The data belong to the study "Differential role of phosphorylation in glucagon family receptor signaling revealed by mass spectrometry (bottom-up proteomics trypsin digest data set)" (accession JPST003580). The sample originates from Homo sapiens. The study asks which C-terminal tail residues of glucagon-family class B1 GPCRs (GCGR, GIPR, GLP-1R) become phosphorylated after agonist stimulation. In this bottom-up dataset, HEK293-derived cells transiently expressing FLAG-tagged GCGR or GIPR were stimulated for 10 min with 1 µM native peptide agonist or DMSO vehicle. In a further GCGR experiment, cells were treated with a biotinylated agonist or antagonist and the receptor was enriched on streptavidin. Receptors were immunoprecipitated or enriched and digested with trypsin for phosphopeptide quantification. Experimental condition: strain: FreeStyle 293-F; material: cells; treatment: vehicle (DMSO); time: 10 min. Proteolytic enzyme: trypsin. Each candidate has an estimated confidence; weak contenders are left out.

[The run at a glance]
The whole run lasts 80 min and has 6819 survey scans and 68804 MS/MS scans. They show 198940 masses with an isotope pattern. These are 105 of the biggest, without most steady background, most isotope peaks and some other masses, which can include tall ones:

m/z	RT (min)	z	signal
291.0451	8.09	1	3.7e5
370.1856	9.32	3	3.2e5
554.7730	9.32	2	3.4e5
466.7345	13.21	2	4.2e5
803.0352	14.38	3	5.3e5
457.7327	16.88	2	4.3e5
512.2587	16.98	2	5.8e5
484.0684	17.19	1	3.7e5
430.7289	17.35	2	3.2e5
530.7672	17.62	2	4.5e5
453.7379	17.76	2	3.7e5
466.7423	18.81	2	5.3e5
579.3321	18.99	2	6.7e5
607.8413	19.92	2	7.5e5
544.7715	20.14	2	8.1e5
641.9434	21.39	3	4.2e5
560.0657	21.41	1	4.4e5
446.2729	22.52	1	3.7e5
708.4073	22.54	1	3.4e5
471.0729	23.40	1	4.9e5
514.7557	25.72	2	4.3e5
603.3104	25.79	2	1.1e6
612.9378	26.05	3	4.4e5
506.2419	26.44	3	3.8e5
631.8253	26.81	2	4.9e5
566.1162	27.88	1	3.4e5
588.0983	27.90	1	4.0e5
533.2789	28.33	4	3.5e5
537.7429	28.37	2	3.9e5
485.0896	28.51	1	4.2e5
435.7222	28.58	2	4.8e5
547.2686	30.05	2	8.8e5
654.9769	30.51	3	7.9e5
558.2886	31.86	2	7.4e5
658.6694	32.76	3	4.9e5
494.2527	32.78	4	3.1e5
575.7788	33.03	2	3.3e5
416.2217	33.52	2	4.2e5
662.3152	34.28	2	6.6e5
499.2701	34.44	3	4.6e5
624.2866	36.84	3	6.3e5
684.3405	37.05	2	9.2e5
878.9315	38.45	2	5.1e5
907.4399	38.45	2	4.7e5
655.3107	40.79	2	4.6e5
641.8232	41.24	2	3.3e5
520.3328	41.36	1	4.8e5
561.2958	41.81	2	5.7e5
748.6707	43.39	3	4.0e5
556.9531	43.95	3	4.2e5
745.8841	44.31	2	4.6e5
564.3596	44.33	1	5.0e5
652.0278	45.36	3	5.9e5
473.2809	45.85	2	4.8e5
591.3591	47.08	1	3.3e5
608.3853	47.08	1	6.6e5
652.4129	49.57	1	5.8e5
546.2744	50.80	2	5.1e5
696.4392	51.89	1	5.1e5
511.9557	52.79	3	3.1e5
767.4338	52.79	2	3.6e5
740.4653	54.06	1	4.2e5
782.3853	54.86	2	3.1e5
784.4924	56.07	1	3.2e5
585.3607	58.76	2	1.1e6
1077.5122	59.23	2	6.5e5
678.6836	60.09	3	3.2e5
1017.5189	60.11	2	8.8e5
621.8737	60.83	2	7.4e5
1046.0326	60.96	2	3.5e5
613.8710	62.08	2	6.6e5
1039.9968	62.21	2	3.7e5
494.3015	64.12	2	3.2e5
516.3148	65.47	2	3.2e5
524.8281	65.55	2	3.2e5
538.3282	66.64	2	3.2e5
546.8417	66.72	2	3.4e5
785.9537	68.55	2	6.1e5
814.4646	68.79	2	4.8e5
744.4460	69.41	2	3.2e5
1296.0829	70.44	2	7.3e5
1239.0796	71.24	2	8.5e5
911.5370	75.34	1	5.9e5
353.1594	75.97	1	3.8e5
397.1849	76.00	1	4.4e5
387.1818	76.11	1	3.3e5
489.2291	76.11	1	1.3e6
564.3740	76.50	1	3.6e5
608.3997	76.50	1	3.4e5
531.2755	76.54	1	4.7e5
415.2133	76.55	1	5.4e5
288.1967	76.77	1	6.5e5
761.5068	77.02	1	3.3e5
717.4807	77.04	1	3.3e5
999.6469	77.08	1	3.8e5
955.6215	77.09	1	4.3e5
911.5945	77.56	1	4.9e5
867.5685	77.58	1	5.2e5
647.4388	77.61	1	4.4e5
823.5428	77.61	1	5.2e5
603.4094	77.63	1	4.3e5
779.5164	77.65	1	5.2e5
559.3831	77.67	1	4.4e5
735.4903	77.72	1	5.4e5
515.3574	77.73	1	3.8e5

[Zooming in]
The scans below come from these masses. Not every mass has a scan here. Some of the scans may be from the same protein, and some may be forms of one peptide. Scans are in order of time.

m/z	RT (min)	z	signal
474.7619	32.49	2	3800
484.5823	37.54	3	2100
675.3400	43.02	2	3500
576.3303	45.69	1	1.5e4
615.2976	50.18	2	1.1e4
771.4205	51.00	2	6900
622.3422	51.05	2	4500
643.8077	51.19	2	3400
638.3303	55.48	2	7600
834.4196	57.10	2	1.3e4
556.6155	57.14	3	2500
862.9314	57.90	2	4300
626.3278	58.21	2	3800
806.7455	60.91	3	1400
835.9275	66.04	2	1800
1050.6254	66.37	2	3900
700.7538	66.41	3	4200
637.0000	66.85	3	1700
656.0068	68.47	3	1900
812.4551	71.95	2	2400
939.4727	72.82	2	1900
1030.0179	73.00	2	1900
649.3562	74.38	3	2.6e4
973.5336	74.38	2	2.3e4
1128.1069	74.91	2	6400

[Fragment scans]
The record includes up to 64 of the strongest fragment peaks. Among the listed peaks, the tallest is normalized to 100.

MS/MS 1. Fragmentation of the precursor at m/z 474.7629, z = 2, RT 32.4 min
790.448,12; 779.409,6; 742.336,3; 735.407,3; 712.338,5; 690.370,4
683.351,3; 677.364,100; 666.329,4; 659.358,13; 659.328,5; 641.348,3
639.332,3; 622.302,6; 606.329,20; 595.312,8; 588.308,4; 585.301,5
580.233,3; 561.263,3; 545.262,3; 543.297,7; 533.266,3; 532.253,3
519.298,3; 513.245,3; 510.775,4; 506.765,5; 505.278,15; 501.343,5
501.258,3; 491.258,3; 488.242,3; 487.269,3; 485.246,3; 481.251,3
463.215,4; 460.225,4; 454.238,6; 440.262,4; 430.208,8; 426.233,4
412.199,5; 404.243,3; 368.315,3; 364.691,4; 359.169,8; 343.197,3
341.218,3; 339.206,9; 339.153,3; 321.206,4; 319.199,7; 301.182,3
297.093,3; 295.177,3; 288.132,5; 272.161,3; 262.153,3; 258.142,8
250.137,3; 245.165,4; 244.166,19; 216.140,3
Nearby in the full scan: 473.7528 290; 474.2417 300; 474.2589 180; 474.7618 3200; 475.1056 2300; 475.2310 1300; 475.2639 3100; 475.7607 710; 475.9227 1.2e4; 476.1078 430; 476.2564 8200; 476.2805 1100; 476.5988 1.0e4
Sequence: [Carbamidomethyl]-TLATWATK
Match probability: 85%
Interpreted peaks: a2 = 244.166 | b2 = 272.161 | y3 = 319.199 | b3 = 343.197 | internal ATW = 359.169 | b4-H2O = 426.233 | internal ATWA = 430.208 | y4-H2O = 487.269 | y4 = 505.278 | y5 = 606.329 | y6-H2O = 659.358 | y6 = 677.364 | b6-H2O = 683.351 | y7 = 790.448

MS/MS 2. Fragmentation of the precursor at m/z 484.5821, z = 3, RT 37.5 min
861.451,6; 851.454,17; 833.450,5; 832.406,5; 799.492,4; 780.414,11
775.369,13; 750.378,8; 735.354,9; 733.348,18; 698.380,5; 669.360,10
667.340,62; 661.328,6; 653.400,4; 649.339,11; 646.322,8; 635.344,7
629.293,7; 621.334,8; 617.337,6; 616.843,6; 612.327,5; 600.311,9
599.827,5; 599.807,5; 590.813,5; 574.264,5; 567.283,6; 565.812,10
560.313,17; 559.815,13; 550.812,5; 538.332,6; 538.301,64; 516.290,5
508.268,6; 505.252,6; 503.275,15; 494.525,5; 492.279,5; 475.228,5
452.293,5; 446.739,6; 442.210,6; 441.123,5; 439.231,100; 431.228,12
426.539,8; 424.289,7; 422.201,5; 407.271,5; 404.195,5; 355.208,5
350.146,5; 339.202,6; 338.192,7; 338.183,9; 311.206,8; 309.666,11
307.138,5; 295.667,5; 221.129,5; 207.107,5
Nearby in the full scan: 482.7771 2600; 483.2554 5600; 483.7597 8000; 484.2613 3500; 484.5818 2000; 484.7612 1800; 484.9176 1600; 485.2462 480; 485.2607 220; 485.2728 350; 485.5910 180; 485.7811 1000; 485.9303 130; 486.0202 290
Sequence: [Carbamidomethyl]-NNIAMALEVTYR
Match probability: 70%
Not ruled out: NNIAM[Carbamidomethyl]ALEVTYR (5%)
Interpreted peaks (best match): y2 = 338.183 | y3-NH3 = 422.201 | y3 = 439.231 | y4 = 538.301 | y5-H2O = 649.339 | y5 = 667.340 | y6 = 780.414 | y7-H2O = 833.450 | y7 = 851.454

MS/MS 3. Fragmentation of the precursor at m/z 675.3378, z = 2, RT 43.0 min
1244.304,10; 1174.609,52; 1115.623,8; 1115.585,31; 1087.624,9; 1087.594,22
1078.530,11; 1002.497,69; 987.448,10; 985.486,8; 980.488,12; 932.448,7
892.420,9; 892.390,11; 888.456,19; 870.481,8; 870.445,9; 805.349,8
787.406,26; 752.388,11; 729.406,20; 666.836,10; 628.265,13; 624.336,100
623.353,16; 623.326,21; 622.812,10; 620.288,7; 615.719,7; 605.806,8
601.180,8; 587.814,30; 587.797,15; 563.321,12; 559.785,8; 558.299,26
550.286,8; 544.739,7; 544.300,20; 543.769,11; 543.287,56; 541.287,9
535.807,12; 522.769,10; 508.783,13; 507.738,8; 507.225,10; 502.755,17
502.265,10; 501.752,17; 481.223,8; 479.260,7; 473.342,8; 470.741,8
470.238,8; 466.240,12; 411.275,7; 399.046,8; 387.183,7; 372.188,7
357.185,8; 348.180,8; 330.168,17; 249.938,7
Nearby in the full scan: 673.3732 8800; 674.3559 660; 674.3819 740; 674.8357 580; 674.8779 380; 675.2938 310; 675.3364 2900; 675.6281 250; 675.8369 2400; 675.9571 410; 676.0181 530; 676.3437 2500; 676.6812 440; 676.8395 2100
Sequence: ASLDRPFTNLES
Match probability: 99%
Interpreted peaks: y3-H2O = 330.168 | y3 = 348.180 | b4 = 387.183 | b9^2+ = 501.752 | b5 = 543.287 | b10^2+ = 558.299 | y10-NH3^2+ = 587.797 | b11^2+ = 622.812 | b6-NH3 = 623.326 | precursor-NH3^2+ = 666.836 | b7 = 787.406 | b8-H2O = 870.445 | b8 = 888.456 | b9-NH3 = 985.486 | b9 = 1002.497 | y9 = 1078.530 | b10 = 1115.585

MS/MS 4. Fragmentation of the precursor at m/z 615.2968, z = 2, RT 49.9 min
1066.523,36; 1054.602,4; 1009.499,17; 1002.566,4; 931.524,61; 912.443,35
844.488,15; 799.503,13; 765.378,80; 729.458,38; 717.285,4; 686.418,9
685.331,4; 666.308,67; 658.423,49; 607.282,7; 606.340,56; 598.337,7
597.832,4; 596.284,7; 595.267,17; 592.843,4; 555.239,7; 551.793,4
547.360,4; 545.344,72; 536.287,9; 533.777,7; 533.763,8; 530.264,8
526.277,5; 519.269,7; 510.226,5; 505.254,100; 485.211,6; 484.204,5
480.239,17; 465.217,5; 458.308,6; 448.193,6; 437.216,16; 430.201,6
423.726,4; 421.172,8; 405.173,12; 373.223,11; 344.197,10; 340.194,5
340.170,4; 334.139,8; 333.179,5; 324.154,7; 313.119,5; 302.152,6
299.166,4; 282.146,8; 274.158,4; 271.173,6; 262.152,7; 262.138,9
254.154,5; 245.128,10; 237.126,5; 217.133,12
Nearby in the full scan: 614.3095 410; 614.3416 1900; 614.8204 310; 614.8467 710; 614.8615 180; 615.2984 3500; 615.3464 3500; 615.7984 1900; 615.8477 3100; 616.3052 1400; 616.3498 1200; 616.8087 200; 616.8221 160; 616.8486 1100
Sequence: YGPFVADFADK
Match probability: 99%
Interpreted peaks: y2 = 262.138 | internal GPF = 302.152 | y3 = 333.179 | internal ADF = 334.139 | internal PFV = 344.197 | internal ADFA = 405.173 | a4 = 437.216 | b4 = 465.217 | y4 = 480.239 | y9^2+ = 505.254 | internal PFVAD = 530.264 | y10^2+ = 533.763 | y5 = 595.267 | y6 = 666.308 | y7 = 765.378 | y8 = 912.443 | y9 = 1009.499 | y10 = 1066.523

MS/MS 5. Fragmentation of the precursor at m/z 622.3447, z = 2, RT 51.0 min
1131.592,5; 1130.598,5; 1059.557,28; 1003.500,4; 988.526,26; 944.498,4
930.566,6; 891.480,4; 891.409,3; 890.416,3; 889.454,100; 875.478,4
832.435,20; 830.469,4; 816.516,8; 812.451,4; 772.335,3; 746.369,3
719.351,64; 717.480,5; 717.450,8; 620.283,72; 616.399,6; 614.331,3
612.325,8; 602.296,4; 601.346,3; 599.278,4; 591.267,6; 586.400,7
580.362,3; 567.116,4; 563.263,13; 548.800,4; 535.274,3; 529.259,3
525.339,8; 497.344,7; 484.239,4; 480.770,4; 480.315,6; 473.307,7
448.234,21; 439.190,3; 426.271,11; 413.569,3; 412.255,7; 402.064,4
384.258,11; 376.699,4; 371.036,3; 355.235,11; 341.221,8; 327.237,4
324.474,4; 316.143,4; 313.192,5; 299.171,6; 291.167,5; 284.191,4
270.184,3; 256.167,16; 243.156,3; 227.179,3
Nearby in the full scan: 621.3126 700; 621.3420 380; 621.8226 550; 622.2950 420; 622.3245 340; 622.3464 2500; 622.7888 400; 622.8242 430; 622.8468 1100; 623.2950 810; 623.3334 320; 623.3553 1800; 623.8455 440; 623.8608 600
Sequence: LAAVGLVGDLC[Carbamidomethyl]R
Match probability: 99%
Interpreted peaks: b3 = 256.167 | internal AAVG = 299.171 | a4 = 327.237 | internal AVGL = 341.221 | b4 = 355.235 | a5 = 384.258 | b5 = 412.255 | y3 = 448.234 | a6 = 497.344 | b6 = 525.339 | y4 = 563.263 | y5 = 620.283 | y6 = 719.351 | y7 = 832.435 | y8 = 889.454 | y9 = 988.526 | y10 = 1059.557 | y11 = 1130.598 | y11 isotope = 1131.592

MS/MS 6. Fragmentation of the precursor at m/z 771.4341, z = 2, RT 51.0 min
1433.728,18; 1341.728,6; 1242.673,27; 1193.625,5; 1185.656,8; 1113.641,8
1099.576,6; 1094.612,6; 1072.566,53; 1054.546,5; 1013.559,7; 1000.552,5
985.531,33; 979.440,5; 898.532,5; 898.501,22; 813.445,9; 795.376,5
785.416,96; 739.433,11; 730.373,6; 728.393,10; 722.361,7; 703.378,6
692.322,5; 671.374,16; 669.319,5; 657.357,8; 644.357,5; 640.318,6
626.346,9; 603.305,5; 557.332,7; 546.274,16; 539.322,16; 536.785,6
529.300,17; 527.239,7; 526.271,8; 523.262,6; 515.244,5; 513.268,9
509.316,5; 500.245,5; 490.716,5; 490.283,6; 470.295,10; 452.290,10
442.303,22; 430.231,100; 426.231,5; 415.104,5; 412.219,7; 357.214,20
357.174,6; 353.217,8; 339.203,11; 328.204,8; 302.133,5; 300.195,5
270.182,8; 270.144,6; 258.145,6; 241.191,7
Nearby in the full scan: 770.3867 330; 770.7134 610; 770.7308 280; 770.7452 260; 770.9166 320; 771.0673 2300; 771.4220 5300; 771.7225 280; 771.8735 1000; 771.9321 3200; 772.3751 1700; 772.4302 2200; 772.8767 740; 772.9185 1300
Sequence: SIVGLSSLGAQVPDAK
Match probability: 99%
Interpreted peaks: internal GLS = 258.145 | internal IVG = 270.182 | b3 = 300.195 | b4-H2O = 339.203 | b4 = 357.214 | y4-H2O = 412.219 | y4 = 430.231 | a5 = 442.303 | b5-H2O = 452.290 | b5 = 470.295 | y5 = 529.300 | y11^2+ = 536.785 | b6-H2O = 539.322 | b6 = 557.332 | b7-H2O = 626.346 | b7 = 644.357 | y6 = 657.357 | y14^2+ = 671.374 | y7 = 728.393 | b8-H2O = 739.433 | y8 = 785.416 | y9 = 898.501 | y10 = 985.531 | b11 = 1013.559 | y11-H2O = 1054.546 | y11 = 1072.566 | b12-H2O = 1094.612 | y12 = 1185.656 | y13 = 1242.673 | y14 = 1341.728

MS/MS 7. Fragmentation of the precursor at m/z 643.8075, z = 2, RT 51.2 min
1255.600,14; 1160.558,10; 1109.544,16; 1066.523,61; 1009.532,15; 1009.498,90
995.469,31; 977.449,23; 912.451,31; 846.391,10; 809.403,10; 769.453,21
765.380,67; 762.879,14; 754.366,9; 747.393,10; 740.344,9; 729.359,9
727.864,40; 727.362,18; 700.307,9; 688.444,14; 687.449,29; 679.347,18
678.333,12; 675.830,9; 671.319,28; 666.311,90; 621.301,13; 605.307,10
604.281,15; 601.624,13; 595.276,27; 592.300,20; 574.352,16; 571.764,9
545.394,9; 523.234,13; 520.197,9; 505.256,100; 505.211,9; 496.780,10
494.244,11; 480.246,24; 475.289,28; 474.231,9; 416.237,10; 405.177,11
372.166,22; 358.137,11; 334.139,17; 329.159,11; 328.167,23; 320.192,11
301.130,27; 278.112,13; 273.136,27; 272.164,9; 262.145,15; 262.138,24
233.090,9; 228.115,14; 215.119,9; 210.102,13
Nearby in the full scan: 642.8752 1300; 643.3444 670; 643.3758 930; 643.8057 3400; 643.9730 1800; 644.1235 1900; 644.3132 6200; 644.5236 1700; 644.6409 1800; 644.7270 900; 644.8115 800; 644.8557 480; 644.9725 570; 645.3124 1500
Relative to scan 4, the neutral mass is about 57.02 Da heavier. Shared peaks include scan 4's y4, y5, y6, y7, y8, y9, y9^2+ and y10.
Sequence: [Carbamidomethyl]-YGPFVADFADK
Match probability: 80%
Interpreted peaks: y2 = 262.138 | b2 = 278.112 | internal ADF = 334.139 | internal ADFA = 405.177 | y4 = 480.246 | y9^2+ = 505.256 | y5 = 595.276 | b5 = 621.301 | y6 = 666.311 | y7 = 765.380 | y8 = 912.451 | y9 = 1009.498 | y10 = 1066.523

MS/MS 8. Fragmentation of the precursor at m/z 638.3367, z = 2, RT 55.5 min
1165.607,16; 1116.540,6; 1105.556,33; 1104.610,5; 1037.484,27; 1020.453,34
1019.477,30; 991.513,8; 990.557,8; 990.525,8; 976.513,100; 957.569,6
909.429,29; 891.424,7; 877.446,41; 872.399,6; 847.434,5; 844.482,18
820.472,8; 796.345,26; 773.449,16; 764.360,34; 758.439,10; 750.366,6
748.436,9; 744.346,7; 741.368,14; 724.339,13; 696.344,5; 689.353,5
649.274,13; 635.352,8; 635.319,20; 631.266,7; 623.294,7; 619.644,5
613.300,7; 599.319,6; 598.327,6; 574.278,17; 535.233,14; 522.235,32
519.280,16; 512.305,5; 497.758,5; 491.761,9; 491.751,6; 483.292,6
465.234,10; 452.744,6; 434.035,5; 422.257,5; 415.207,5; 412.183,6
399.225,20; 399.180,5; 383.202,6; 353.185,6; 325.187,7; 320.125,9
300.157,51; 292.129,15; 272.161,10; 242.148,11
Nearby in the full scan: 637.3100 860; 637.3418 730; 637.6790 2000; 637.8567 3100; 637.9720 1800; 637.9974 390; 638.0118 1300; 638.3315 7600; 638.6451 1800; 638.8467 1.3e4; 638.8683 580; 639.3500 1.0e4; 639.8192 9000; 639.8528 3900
Sequence: [Carbamidomethyl]-IEVIEIMTDR
Match probability: 85%
Interpreted peaks: a2 = 272.161 | b2 = 300.157 | b3 = 399.225 | b4 = 512.305 | y4 = 522.235 | y5 = 635.319 | y6 = 764.360 | y7 = 877.446 | y8 = 976.513 | y9 = 1105.556

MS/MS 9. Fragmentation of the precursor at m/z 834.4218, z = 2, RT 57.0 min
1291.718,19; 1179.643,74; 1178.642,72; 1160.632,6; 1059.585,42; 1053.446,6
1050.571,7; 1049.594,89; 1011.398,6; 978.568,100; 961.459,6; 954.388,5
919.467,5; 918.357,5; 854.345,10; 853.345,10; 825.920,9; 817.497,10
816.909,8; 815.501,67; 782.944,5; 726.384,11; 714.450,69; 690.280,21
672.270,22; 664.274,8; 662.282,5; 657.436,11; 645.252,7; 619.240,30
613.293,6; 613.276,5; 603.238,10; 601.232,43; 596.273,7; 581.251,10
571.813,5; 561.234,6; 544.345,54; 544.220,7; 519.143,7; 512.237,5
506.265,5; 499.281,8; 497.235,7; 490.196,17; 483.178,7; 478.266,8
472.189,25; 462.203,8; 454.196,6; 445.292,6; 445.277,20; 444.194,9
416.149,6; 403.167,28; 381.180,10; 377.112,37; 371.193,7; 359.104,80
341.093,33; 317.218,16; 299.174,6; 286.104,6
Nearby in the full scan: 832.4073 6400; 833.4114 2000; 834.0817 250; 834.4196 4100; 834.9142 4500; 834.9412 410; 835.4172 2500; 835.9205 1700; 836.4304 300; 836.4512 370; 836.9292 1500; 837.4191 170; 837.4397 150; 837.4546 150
Sequence: ESC[Carbamidomethyl]LEAYTGIVQGLK
Match probability: 99%
Interpreted peaks: internal QGL = 299.174 | y3 = 317.218 | b3-H2O = 359.104 | b3 = 377.112 | internal C[Carbamidomethyl]LE = 403.167 | y4 = 445.277 | a4 = 462.203 | b4-H2O = 472.189 | b4 = 490.196 | y5 = 544.345 | b5-H2O = 601.232 | b5 = 619.240 | y6 = 657.436 | a6 = 662.282 | b6-H2O = 672.270 | b6 = 690.280 | y7 = 714.450 | y13^2+ = 726.384 | y8 = 815.501 | b7 = 853.345 | b7 isotope = 854.345 | b8 = 954.388 | y9 = 978.568 | b9 = 1011.398 | y10 = 1049.594 | y11-H2O = 1160.632 | y11 = 1178.642 | y11 isotope = 1179.643 | y12 = 1291.718

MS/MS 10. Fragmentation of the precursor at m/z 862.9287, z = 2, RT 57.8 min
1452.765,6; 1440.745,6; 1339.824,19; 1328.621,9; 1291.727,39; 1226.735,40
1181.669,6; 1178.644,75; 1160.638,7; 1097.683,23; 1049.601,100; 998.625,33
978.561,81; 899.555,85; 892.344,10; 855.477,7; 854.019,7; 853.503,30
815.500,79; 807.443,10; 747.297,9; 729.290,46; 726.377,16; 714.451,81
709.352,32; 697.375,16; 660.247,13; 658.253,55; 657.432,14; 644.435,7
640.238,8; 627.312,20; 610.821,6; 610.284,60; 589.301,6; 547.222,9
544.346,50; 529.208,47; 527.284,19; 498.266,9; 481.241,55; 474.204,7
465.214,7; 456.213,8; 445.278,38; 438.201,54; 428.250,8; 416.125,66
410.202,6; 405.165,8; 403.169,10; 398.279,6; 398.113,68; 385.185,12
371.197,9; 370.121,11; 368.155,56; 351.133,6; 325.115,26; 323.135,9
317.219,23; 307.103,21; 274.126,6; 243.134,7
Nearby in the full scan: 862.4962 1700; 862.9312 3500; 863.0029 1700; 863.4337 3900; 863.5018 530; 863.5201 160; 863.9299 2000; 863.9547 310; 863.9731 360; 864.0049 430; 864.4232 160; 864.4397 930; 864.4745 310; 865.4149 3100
Sequence: [Carbamidomethyl]-ESC[Carbamidomethyl]LEAYTGIVQGLK
Match probability: 40%
Not ruled out: E[Carbamidomethyl]SC[Carbamidomethyl]LEAYTGIVQGLK (25%)
Interpreted peaks (best match): internal LE = 243.134 | y3 = 317.219 | b3-H2O = 416.125 | y4-NH3 = 428.250 | y4 = 445.278 | internal C[Carbamidomethyl]LEA = 474.204 | b4-H2O = 529.208 | y5 = 544.346 | b4 = 547.222 | y6 = 657.432 | b5-H2O = 658.253 | y7 = 714.451 | y13^2+ = 726.377 | b6-H2O = 729.290 | b6 = 747.297 | y8 = 815.500 | b7-H2O = 892.344 | y9 = 978.561 | y10 = 1049.601 | y11-H2O = 1160.638 | y11 = 1178.644 | y12 = 1291.727

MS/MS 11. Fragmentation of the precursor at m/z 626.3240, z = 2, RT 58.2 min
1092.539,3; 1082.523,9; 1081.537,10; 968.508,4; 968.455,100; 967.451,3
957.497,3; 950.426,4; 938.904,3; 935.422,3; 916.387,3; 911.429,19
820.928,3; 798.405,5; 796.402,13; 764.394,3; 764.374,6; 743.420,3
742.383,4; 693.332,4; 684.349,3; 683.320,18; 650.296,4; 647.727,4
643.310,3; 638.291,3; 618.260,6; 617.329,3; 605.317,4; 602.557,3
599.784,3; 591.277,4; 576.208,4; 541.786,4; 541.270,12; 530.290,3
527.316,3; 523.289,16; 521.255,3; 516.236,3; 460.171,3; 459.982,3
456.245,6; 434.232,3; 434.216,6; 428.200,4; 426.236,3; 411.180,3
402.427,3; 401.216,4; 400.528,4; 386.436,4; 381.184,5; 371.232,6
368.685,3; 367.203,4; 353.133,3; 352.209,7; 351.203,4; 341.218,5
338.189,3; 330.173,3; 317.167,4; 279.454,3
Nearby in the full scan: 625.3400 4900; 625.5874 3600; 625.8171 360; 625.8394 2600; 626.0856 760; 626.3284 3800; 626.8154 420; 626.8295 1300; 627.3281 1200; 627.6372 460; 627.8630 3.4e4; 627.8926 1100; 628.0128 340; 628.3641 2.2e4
Sequence: GLIGDLC[Carbamidomethyl]TAFGK
Match probability: 99%
Interpreted peaks: b4 = 341.218 | y3 = 351.203 | b5 = 456.245 | y5 = 523.289 | y10^2+ = 541.270 | y6 = 683.320 | y7 = 796.402 | y8 = 911.429 | y9 = 968.455 | y10 = 1081.537

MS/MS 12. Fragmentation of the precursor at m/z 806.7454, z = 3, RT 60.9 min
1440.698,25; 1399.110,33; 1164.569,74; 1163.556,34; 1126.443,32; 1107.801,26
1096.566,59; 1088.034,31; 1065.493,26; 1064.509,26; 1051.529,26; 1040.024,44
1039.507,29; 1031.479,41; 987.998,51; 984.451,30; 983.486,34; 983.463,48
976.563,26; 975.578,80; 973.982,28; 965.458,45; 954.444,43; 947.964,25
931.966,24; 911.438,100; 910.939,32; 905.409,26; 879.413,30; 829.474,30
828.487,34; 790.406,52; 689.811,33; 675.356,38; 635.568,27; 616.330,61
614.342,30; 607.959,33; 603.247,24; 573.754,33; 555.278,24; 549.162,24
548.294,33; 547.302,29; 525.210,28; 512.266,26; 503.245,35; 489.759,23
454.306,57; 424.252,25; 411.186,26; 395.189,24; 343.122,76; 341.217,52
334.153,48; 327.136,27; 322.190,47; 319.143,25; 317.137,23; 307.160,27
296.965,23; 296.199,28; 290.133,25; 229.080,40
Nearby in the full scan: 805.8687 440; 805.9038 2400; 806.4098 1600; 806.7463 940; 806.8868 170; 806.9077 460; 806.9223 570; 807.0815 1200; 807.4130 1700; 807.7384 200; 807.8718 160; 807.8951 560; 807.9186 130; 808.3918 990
Sequence: [Carbamidomethyl]-VALIGSPVDLTYTYDHLGDSPK
Match probability: 40%
Interpreted peaks: b3 = 341.217 | b4 = 454.306 | y5 = 503.245 | y6 = 616.330 | y12-H2O^2+ = 689.811 | y16^2+ = 910.939 | y9 = 1031.479 | y19^2+ = 1039.507 | b20^2+ = 1088.034

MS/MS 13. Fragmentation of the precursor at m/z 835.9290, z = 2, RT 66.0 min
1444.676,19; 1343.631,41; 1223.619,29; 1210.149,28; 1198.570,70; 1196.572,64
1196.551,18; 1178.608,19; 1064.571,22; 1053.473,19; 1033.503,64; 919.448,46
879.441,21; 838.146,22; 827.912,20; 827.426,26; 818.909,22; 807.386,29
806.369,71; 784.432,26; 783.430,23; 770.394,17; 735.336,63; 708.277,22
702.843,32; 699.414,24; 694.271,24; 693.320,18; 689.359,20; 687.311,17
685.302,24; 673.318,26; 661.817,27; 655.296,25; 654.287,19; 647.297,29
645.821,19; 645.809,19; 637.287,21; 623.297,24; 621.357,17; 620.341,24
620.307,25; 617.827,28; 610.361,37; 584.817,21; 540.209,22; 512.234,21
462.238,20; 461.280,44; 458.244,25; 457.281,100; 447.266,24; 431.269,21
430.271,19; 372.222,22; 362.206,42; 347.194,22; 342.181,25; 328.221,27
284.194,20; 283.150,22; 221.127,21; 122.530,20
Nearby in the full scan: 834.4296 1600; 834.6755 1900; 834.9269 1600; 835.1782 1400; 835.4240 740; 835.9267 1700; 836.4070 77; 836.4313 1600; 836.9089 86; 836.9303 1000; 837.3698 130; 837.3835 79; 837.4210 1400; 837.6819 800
Sequence: LLTFYNLADC[Carbamidomethyl]IAEK
Match probability: 99%
Interpreted peaks: b3 = 328.221 | y3 = 347.194 | internal LTF = 362.206 | b4-H2O = 457.281 | internal YNLA = 462.238 | y5 = 620.307 | b5-H2O = 620.341 | y6 = 735.336 | y13-H2O^2+ = 770.394 | y7 = 806.369 | precursor-NH3^2+ = 827.426 | y8 = 919.448 | y9 = 1033.503 | y10 = 1196.572 | y11 = 1343.631 | y12 = 1444.676

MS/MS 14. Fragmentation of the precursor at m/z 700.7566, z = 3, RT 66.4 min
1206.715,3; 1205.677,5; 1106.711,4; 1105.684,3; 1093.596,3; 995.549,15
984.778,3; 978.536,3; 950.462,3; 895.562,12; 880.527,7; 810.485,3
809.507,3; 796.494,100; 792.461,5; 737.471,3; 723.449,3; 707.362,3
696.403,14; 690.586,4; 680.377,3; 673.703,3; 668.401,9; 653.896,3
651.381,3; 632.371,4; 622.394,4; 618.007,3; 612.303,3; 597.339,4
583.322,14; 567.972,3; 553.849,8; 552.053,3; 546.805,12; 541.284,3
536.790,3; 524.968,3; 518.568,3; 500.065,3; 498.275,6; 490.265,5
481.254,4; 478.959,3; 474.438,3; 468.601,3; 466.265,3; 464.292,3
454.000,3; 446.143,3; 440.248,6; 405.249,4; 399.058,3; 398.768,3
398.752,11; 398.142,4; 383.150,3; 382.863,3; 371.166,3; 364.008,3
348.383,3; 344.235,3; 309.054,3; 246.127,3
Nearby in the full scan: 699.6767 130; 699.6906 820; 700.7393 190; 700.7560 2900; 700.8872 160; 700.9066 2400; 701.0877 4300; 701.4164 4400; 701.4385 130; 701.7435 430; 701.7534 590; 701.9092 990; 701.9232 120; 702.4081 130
Sequence: LVNQQLLADPLVPPQLTIK
Match probability: 90%
Interpreted peaks: internal NQQ = 371.166 | y7^2+ = 398.752 | internal PQLT = 440.248 | b5 = 583.322 | b6 = 696.403 | b7-NH3 = 792.461 | y7 = 796.494 | b8 = 880.527 | y8 = 895.562 | b9-NH3 = 978.536 | b9 = 995.549 | y10 = 1105.684 | b11 = 1205.677

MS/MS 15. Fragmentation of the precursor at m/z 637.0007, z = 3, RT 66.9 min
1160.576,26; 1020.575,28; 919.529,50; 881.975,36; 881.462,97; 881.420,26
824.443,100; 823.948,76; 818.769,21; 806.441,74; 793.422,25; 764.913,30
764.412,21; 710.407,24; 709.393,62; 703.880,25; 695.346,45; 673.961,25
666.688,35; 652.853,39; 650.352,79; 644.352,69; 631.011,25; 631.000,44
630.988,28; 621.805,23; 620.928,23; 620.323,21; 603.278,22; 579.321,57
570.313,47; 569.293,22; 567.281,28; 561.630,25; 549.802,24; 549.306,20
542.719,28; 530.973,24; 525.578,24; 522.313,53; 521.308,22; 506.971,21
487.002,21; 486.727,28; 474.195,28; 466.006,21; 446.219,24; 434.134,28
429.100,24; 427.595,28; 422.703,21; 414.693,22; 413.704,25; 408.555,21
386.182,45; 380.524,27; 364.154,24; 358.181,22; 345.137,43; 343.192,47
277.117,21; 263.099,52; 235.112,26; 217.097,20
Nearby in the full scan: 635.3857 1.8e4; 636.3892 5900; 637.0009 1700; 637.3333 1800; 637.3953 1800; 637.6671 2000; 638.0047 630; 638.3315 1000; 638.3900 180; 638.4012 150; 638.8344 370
Sequence: FDTQLFHTIGVEFLNK
Match probability: 99%
Interpreted peaks: a2 = 235.112 | b2 = 263.099 | internal EF = 277.117 | b3 = 364.154 | internal FHT = 386.182 | b4-H2O = 474.195 | b8-H2O^2+ = 486.727 | y4 = 521.308 | y10-H2O^2+ = 570.313 | y10^2+ = 579.321 | b11-NH3^2+ = 621.805 | precursor-H2O^3+ = 631.000 | y5 = 650.352 | y11^2+ = 652.853 | y12^2+ = 709.393 | y13-H2O^2+ = 764.412 | y13-NH3^2+ = 764.913 | y7 = 806.441 | y14^2+ = 823.948 | y14^2+ isotope = 824.443 | y15^2+ = 881.462 | y8 = 919.529 | y9 = 1020.575 | b10 = 1160.576

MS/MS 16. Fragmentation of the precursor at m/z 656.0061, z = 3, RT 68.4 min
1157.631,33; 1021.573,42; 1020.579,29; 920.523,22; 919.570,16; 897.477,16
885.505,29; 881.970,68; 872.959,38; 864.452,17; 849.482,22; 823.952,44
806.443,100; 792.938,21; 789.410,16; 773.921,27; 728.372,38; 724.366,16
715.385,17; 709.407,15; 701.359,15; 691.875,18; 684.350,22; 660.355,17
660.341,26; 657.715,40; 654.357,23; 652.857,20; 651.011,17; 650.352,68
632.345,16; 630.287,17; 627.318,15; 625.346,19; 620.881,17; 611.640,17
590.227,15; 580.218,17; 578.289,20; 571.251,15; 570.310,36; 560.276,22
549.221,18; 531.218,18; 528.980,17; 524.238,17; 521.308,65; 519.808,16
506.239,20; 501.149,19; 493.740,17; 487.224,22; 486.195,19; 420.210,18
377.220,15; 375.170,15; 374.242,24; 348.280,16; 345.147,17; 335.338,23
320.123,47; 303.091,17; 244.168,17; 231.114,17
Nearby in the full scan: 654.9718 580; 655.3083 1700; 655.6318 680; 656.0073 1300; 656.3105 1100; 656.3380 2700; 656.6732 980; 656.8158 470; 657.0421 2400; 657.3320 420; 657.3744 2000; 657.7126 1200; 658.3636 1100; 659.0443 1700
Compared with scan 15, the neutral mass is about 57.02 Da heavier. Shared peaks include that scan's y4, y5, y7, y9, y11^2+, y12^2+ and y14^2+. Moved by the same mass: that scan's b2 to 320.123.
Sequence: [Carbamidomethyl]-FDTQLFHTIGVEFLNK
Match probability: 65%
Not ruled out: FD[Carbamidomethyl]TQLFHTIGVEFLNK (5%)
Interpreted peaks (best match): b2 = 320.123 | y3 = 374.242 | y4 = 521.308 | b4-H2O = 531.218 | b4 = 549.221 | y10-H2O^2+ = 570.310 | y5-H2O = 632.345 | y5 = 650.352 | y11^2+ = 652.857 | y12^2+ = 709.407 | y7-NH3 = 789.410 | y7 = 806.443 | y14^2+ = 823.952 | y15-NH3^2+ = 872.959 | y9 = 1020.579 | y10 = 1157.631

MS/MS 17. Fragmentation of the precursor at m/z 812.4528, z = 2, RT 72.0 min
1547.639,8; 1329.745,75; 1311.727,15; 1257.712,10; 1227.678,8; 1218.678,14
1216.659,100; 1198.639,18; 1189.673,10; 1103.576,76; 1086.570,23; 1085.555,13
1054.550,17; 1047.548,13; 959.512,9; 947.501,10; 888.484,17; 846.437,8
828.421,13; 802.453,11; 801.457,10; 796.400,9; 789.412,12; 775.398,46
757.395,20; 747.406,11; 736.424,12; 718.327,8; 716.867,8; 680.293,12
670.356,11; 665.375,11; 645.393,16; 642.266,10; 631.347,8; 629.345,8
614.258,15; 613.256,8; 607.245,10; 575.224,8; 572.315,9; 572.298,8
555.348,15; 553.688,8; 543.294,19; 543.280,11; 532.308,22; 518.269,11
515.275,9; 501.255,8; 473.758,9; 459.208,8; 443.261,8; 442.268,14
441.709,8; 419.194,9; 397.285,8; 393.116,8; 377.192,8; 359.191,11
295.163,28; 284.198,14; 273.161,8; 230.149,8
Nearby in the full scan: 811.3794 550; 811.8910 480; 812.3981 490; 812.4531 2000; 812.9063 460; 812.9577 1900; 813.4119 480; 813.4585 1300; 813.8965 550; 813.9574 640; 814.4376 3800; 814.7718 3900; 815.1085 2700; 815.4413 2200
Sequence: TGVTGPYVLGTGLILY
Match probability: 90%
Interpreted peaks: a3 = 230.149 | internal GLI = 284.198 | y2 = 295.163 | b4 = 359.191 | internal TGPY = 419.194 | internal PYVLGT = 631.347 | y7 = 736.424 | a8 = 747.406 | b8-H2O = 757.395 | b8 = 775.398 | b9 = 888.484 | b12-H2O = 1085.555 | b12 = 1103.576 | b13-H2O = 1198.639 | b13 = 1216.659 | b14-H2O = 1311.727 | b14 = 1329.745

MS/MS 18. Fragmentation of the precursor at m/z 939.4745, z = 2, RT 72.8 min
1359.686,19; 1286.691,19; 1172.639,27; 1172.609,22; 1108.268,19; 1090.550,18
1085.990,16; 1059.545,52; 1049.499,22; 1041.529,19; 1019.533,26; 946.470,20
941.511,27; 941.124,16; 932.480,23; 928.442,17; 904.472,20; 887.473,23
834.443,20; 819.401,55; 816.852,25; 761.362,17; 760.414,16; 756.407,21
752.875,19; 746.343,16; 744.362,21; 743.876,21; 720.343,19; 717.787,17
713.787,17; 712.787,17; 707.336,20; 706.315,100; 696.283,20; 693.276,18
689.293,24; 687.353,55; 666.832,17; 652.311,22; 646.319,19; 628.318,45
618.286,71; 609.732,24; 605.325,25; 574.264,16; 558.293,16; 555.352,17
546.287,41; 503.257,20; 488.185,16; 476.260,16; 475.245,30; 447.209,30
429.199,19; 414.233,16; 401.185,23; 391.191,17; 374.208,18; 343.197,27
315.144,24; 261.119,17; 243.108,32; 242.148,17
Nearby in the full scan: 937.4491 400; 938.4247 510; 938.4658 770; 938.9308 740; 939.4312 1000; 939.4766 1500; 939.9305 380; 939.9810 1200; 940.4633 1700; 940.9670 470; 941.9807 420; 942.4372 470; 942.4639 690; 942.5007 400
Sequence: IQFNDLQSLLC[Carbamidomethyl]ATLQN
Match probability: 99%
Interpreted peaks: b2 = 242.148 | y2-H2O = 243.108 | y2 = 261.119 | internal TLQ = 343.197 | y3 = 374.208 | internal ATLQ = 414.233 | y4 = 475.245 | b4 = 503.257 | y5 = 546.287 | b5 = 618.286 | y6-NH3 = 689.293 | y6 = 706.315 | y7 = 819.401 | b8-H2O = 928.442 | y8 = 932.480 | b8 = 946.470 | y9 = 1019.533 | b9-H2O = 1041.529 | b9 = 1059.545 | b10 = 1172.639

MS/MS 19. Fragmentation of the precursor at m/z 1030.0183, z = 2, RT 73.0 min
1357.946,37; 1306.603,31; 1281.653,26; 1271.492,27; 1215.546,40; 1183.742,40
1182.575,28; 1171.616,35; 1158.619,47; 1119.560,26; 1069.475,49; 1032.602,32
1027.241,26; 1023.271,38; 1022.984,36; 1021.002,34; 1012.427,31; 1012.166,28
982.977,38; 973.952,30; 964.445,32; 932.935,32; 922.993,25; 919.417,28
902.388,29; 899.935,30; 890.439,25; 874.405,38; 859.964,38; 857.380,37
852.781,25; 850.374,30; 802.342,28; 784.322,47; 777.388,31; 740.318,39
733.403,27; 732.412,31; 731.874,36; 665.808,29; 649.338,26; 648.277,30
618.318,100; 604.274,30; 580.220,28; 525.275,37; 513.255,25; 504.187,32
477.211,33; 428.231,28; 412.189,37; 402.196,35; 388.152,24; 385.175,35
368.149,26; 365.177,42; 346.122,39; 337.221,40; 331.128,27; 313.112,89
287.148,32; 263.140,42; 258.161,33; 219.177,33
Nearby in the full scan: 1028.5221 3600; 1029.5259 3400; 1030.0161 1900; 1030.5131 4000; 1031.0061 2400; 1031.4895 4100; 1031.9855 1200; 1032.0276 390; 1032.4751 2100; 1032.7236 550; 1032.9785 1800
Sequence: [Carbamidomethyl]-GDTVIDGWQWLINDTLR
Match probability: 35%
Interpreted peaks: b3-H2O = 313.112 | b3 = 331.128 | b4-H2O = 412.189 | b5-H2O = 525.275 | y5 = 618.318 | b9-NH3 = 1012.427 | precursor-H2O^2+ = 1021.002 | y9 = 1158.619 | b10 = 1215.546

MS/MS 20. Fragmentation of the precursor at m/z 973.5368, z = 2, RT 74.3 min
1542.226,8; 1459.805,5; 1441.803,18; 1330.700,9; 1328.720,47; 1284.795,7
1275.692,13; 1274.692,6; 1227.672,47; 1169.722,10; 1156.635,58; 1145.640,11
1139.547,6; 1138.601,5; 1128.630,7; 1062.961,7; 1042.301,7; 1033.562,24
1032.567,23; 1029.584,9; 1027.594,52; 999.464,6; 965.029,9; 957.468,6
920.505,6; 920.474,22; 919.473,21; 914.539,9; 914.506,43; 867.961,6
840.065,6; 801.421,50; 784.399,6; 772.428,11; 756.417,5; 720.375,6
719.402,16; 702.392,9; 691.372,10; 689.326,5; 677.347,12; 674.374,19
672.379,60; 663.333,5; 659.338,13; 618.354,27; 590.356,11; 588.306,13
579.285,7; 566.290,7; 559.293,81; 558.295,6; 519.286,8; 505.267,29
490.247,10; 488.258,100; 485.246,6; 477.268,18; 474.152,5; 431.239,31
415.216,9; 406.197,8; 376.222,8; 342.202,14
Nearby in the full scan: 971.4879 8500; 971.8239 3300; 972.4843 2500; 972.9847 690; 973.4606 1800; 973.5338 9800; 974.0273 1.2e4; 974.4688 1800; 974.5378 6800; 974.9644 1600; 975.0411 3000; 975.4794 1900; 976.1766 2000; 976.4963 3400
Sequence: VLEYLTAEILELAGNAAR
Match probability: 99%
Interpreted peaks: b3 = 342.202 | internal LEY = 406.197 | y4 = 431.239 | y5 = 488.258 | b4 = 505.267 | internal LEYL = 519.286 | y6 = 559.293 | a5 = 590.356 | b5 = 618.354 | y7 = 672.379 | b6 = 719.402 | b7-H2O = 772.428 | y8-NH3 = 784.399 | y8 = 801.421 | y9 = 914.506 | b8 = 919.473 | b8 isotope = 920.474 | precursor-NH3^2+ = 965.029 | y10 = 1027.594 | b9 = 1032.567 | b9 isotope = 1033.562 | b10 = 1145.640 | y11 = 1156.635 | y12 = 1227.672 | b11 = 1274.692 | y13 = 1328.720 | y14 = 1441.803

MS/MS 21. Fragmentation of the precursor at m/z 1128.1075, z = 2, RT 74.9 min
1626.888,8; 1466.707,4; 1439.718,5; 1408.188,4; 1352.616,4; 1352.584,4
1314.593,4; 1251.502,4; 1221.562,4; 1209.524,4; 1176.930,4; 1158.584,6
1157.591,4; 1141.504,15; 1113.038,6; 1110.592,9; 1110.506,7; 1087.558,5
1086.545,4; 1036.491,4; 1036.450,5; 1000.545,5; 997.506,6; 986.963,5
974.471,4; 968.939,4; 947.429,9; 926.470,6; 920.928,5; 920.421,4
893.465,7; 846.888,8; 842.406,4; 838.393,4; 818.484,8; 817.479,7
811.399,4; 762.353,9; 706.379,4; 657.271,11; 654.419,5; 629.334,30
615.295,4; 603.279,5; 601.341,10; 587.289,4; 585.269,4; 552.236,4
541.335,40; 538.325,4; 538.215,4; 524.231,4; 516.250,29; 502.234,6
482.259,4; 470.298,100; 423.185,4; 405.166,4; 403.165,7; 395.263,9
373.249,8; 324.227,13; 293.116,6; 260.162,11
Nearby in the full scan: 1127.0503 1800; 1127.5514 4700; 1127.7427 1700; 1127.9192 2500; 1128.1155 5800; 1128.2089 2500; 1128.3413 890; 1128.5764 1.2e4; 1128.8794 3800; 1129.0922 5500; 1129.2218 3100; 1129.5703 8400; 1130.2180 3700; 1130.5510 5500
Sequence: IC[Carbamidomethyl]ELLPEAAINDVYLAPLLQ
Match probability: 99%
Interpreted peaks: y2 = 260.162 | internal LLP = 324.227 | y3 = 373.249 | internal LAPL = 395.263 | b3 = 403.165 | y4 = 470.298 | internal PEAAI = 482.259 | b4 = 516.250 | y5 = 541.335 | a5 = 601.341 | b5 = 629.334 | y6 = 654.419 | y7 = 817.479 | b8 = 926.470 | b9 = 997.506 | b10 = 1110.592 | y15 = 1626.888

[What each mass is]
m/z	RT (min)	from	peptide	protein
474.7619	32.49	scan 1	[Carbamidomethyl]-TLATWATK	KPNB1
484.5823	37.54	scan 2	[Carbamidomethyl]-NNIAMALEVTYR (uncertain)	ATP5PB, if the peptide is right
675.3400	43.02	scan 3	ASLDRPFTNLES	RPN2
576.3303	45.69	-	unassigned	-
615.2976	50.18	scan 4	YGPFVADFADK	ATP5PB
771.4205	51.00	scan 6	SIVGLSSLGAQVPDAK	RPN2
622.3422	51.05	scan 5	LAAVGLVGDLC[Carbamidomethyl]R	KPNB1
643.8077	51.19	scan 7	[Carbamidomethyl]-YGPFVADFADK (uncertain)	ATP5PB, if the peptide is right
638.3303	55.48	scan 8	[Carbamidomethyl]-IEVIEIMTDR	HNRNPA1 (or a close relative)
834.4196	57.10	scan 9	ESC[Carbamidomethyl]LEAYTGIVQGLK	KPNB1
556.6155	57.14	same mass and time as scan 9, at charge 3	ESC[Carbamidomethyl]LEAYTGIVQGLK	KPNB1
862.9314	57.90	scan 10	[Carbamidomethyl]-ESC[Carbamidomethyl]LEAYTGIVQGLK (only a guess)	KPNB1, if the peptide is right
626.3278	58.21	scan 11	GLIGDLC[Carbamidomethyl]TAFGK	KPNB1
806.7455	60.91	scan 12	[Carbamidomethyl]-VALIGSPVDLTYTYDHLGDSPK (only a guess)	NDUFS1, if the peptide is right
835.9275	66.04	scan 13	LLTFYNLADC[Carbamidomethyl]IAEK	HEATR1
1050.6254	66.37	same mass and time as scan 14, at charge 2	LVNQQLLADPLVPPQLTIK	NDUFS1
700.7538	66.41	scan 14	LVNQQLLADPLVPPQLTIK	NDUFS1
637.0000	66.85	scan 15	FDTQLFHTIGVEFLNK	RAB9A
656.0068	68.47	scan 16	[Carbamidomethyl]-FDTQLFHTIGVEFLNK (uncertain)	RAB9A, if the peptide is right
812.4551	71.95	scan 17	TGVTGPYVLGTGLILY	ATP5PB
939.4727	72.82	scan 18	IQFNDLQSLLC[Carbamidomethyl]ATLQN	KPNB1
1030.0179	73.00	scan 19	[Carbamidomethyl]-GDTVIDGWQWLINDTLR (only a guess)	TBCD, if the peptide is right
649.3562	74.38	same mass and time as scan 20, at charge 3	VLEYLTAEILELAGNAAR	H2AX (or a close relative)
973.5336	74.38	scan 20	VLEYLTAEILELAGNAAR	H2AX (or a close relative)
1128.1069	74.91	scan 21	IC[Carbamidomethyl]ELLPEAAINDVYLAPLLQ	KPNB1

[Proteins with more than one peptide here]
- Scans 1, 5, 9, 11, 18 and 21: 6 peptides of Importin subunit beta-1 (KPNB1, Q14974). These scans cover residues 435-454, 575-590, 668-679, 763-777, 820-831 and 860-867 of its 876 residues. Scan 10 may belong here too.
- Scans 3 and 6: 2 peptides of Dolichyl-diphosphooligosaccharide--protein glycosyltransferase subunit 2 (RPN2, P04844). These scans cover residues 39-50 and 54-69 of its 631 residues.
- Scans 4 and 17: 2 peptides of ATP synthase peripheral stalk subunit b, mitochondrial (ATP5PB, P24539). These scans cover residues 71-86 and 116-126 of its 256 residues. Scans 2 and 7 may belong here too.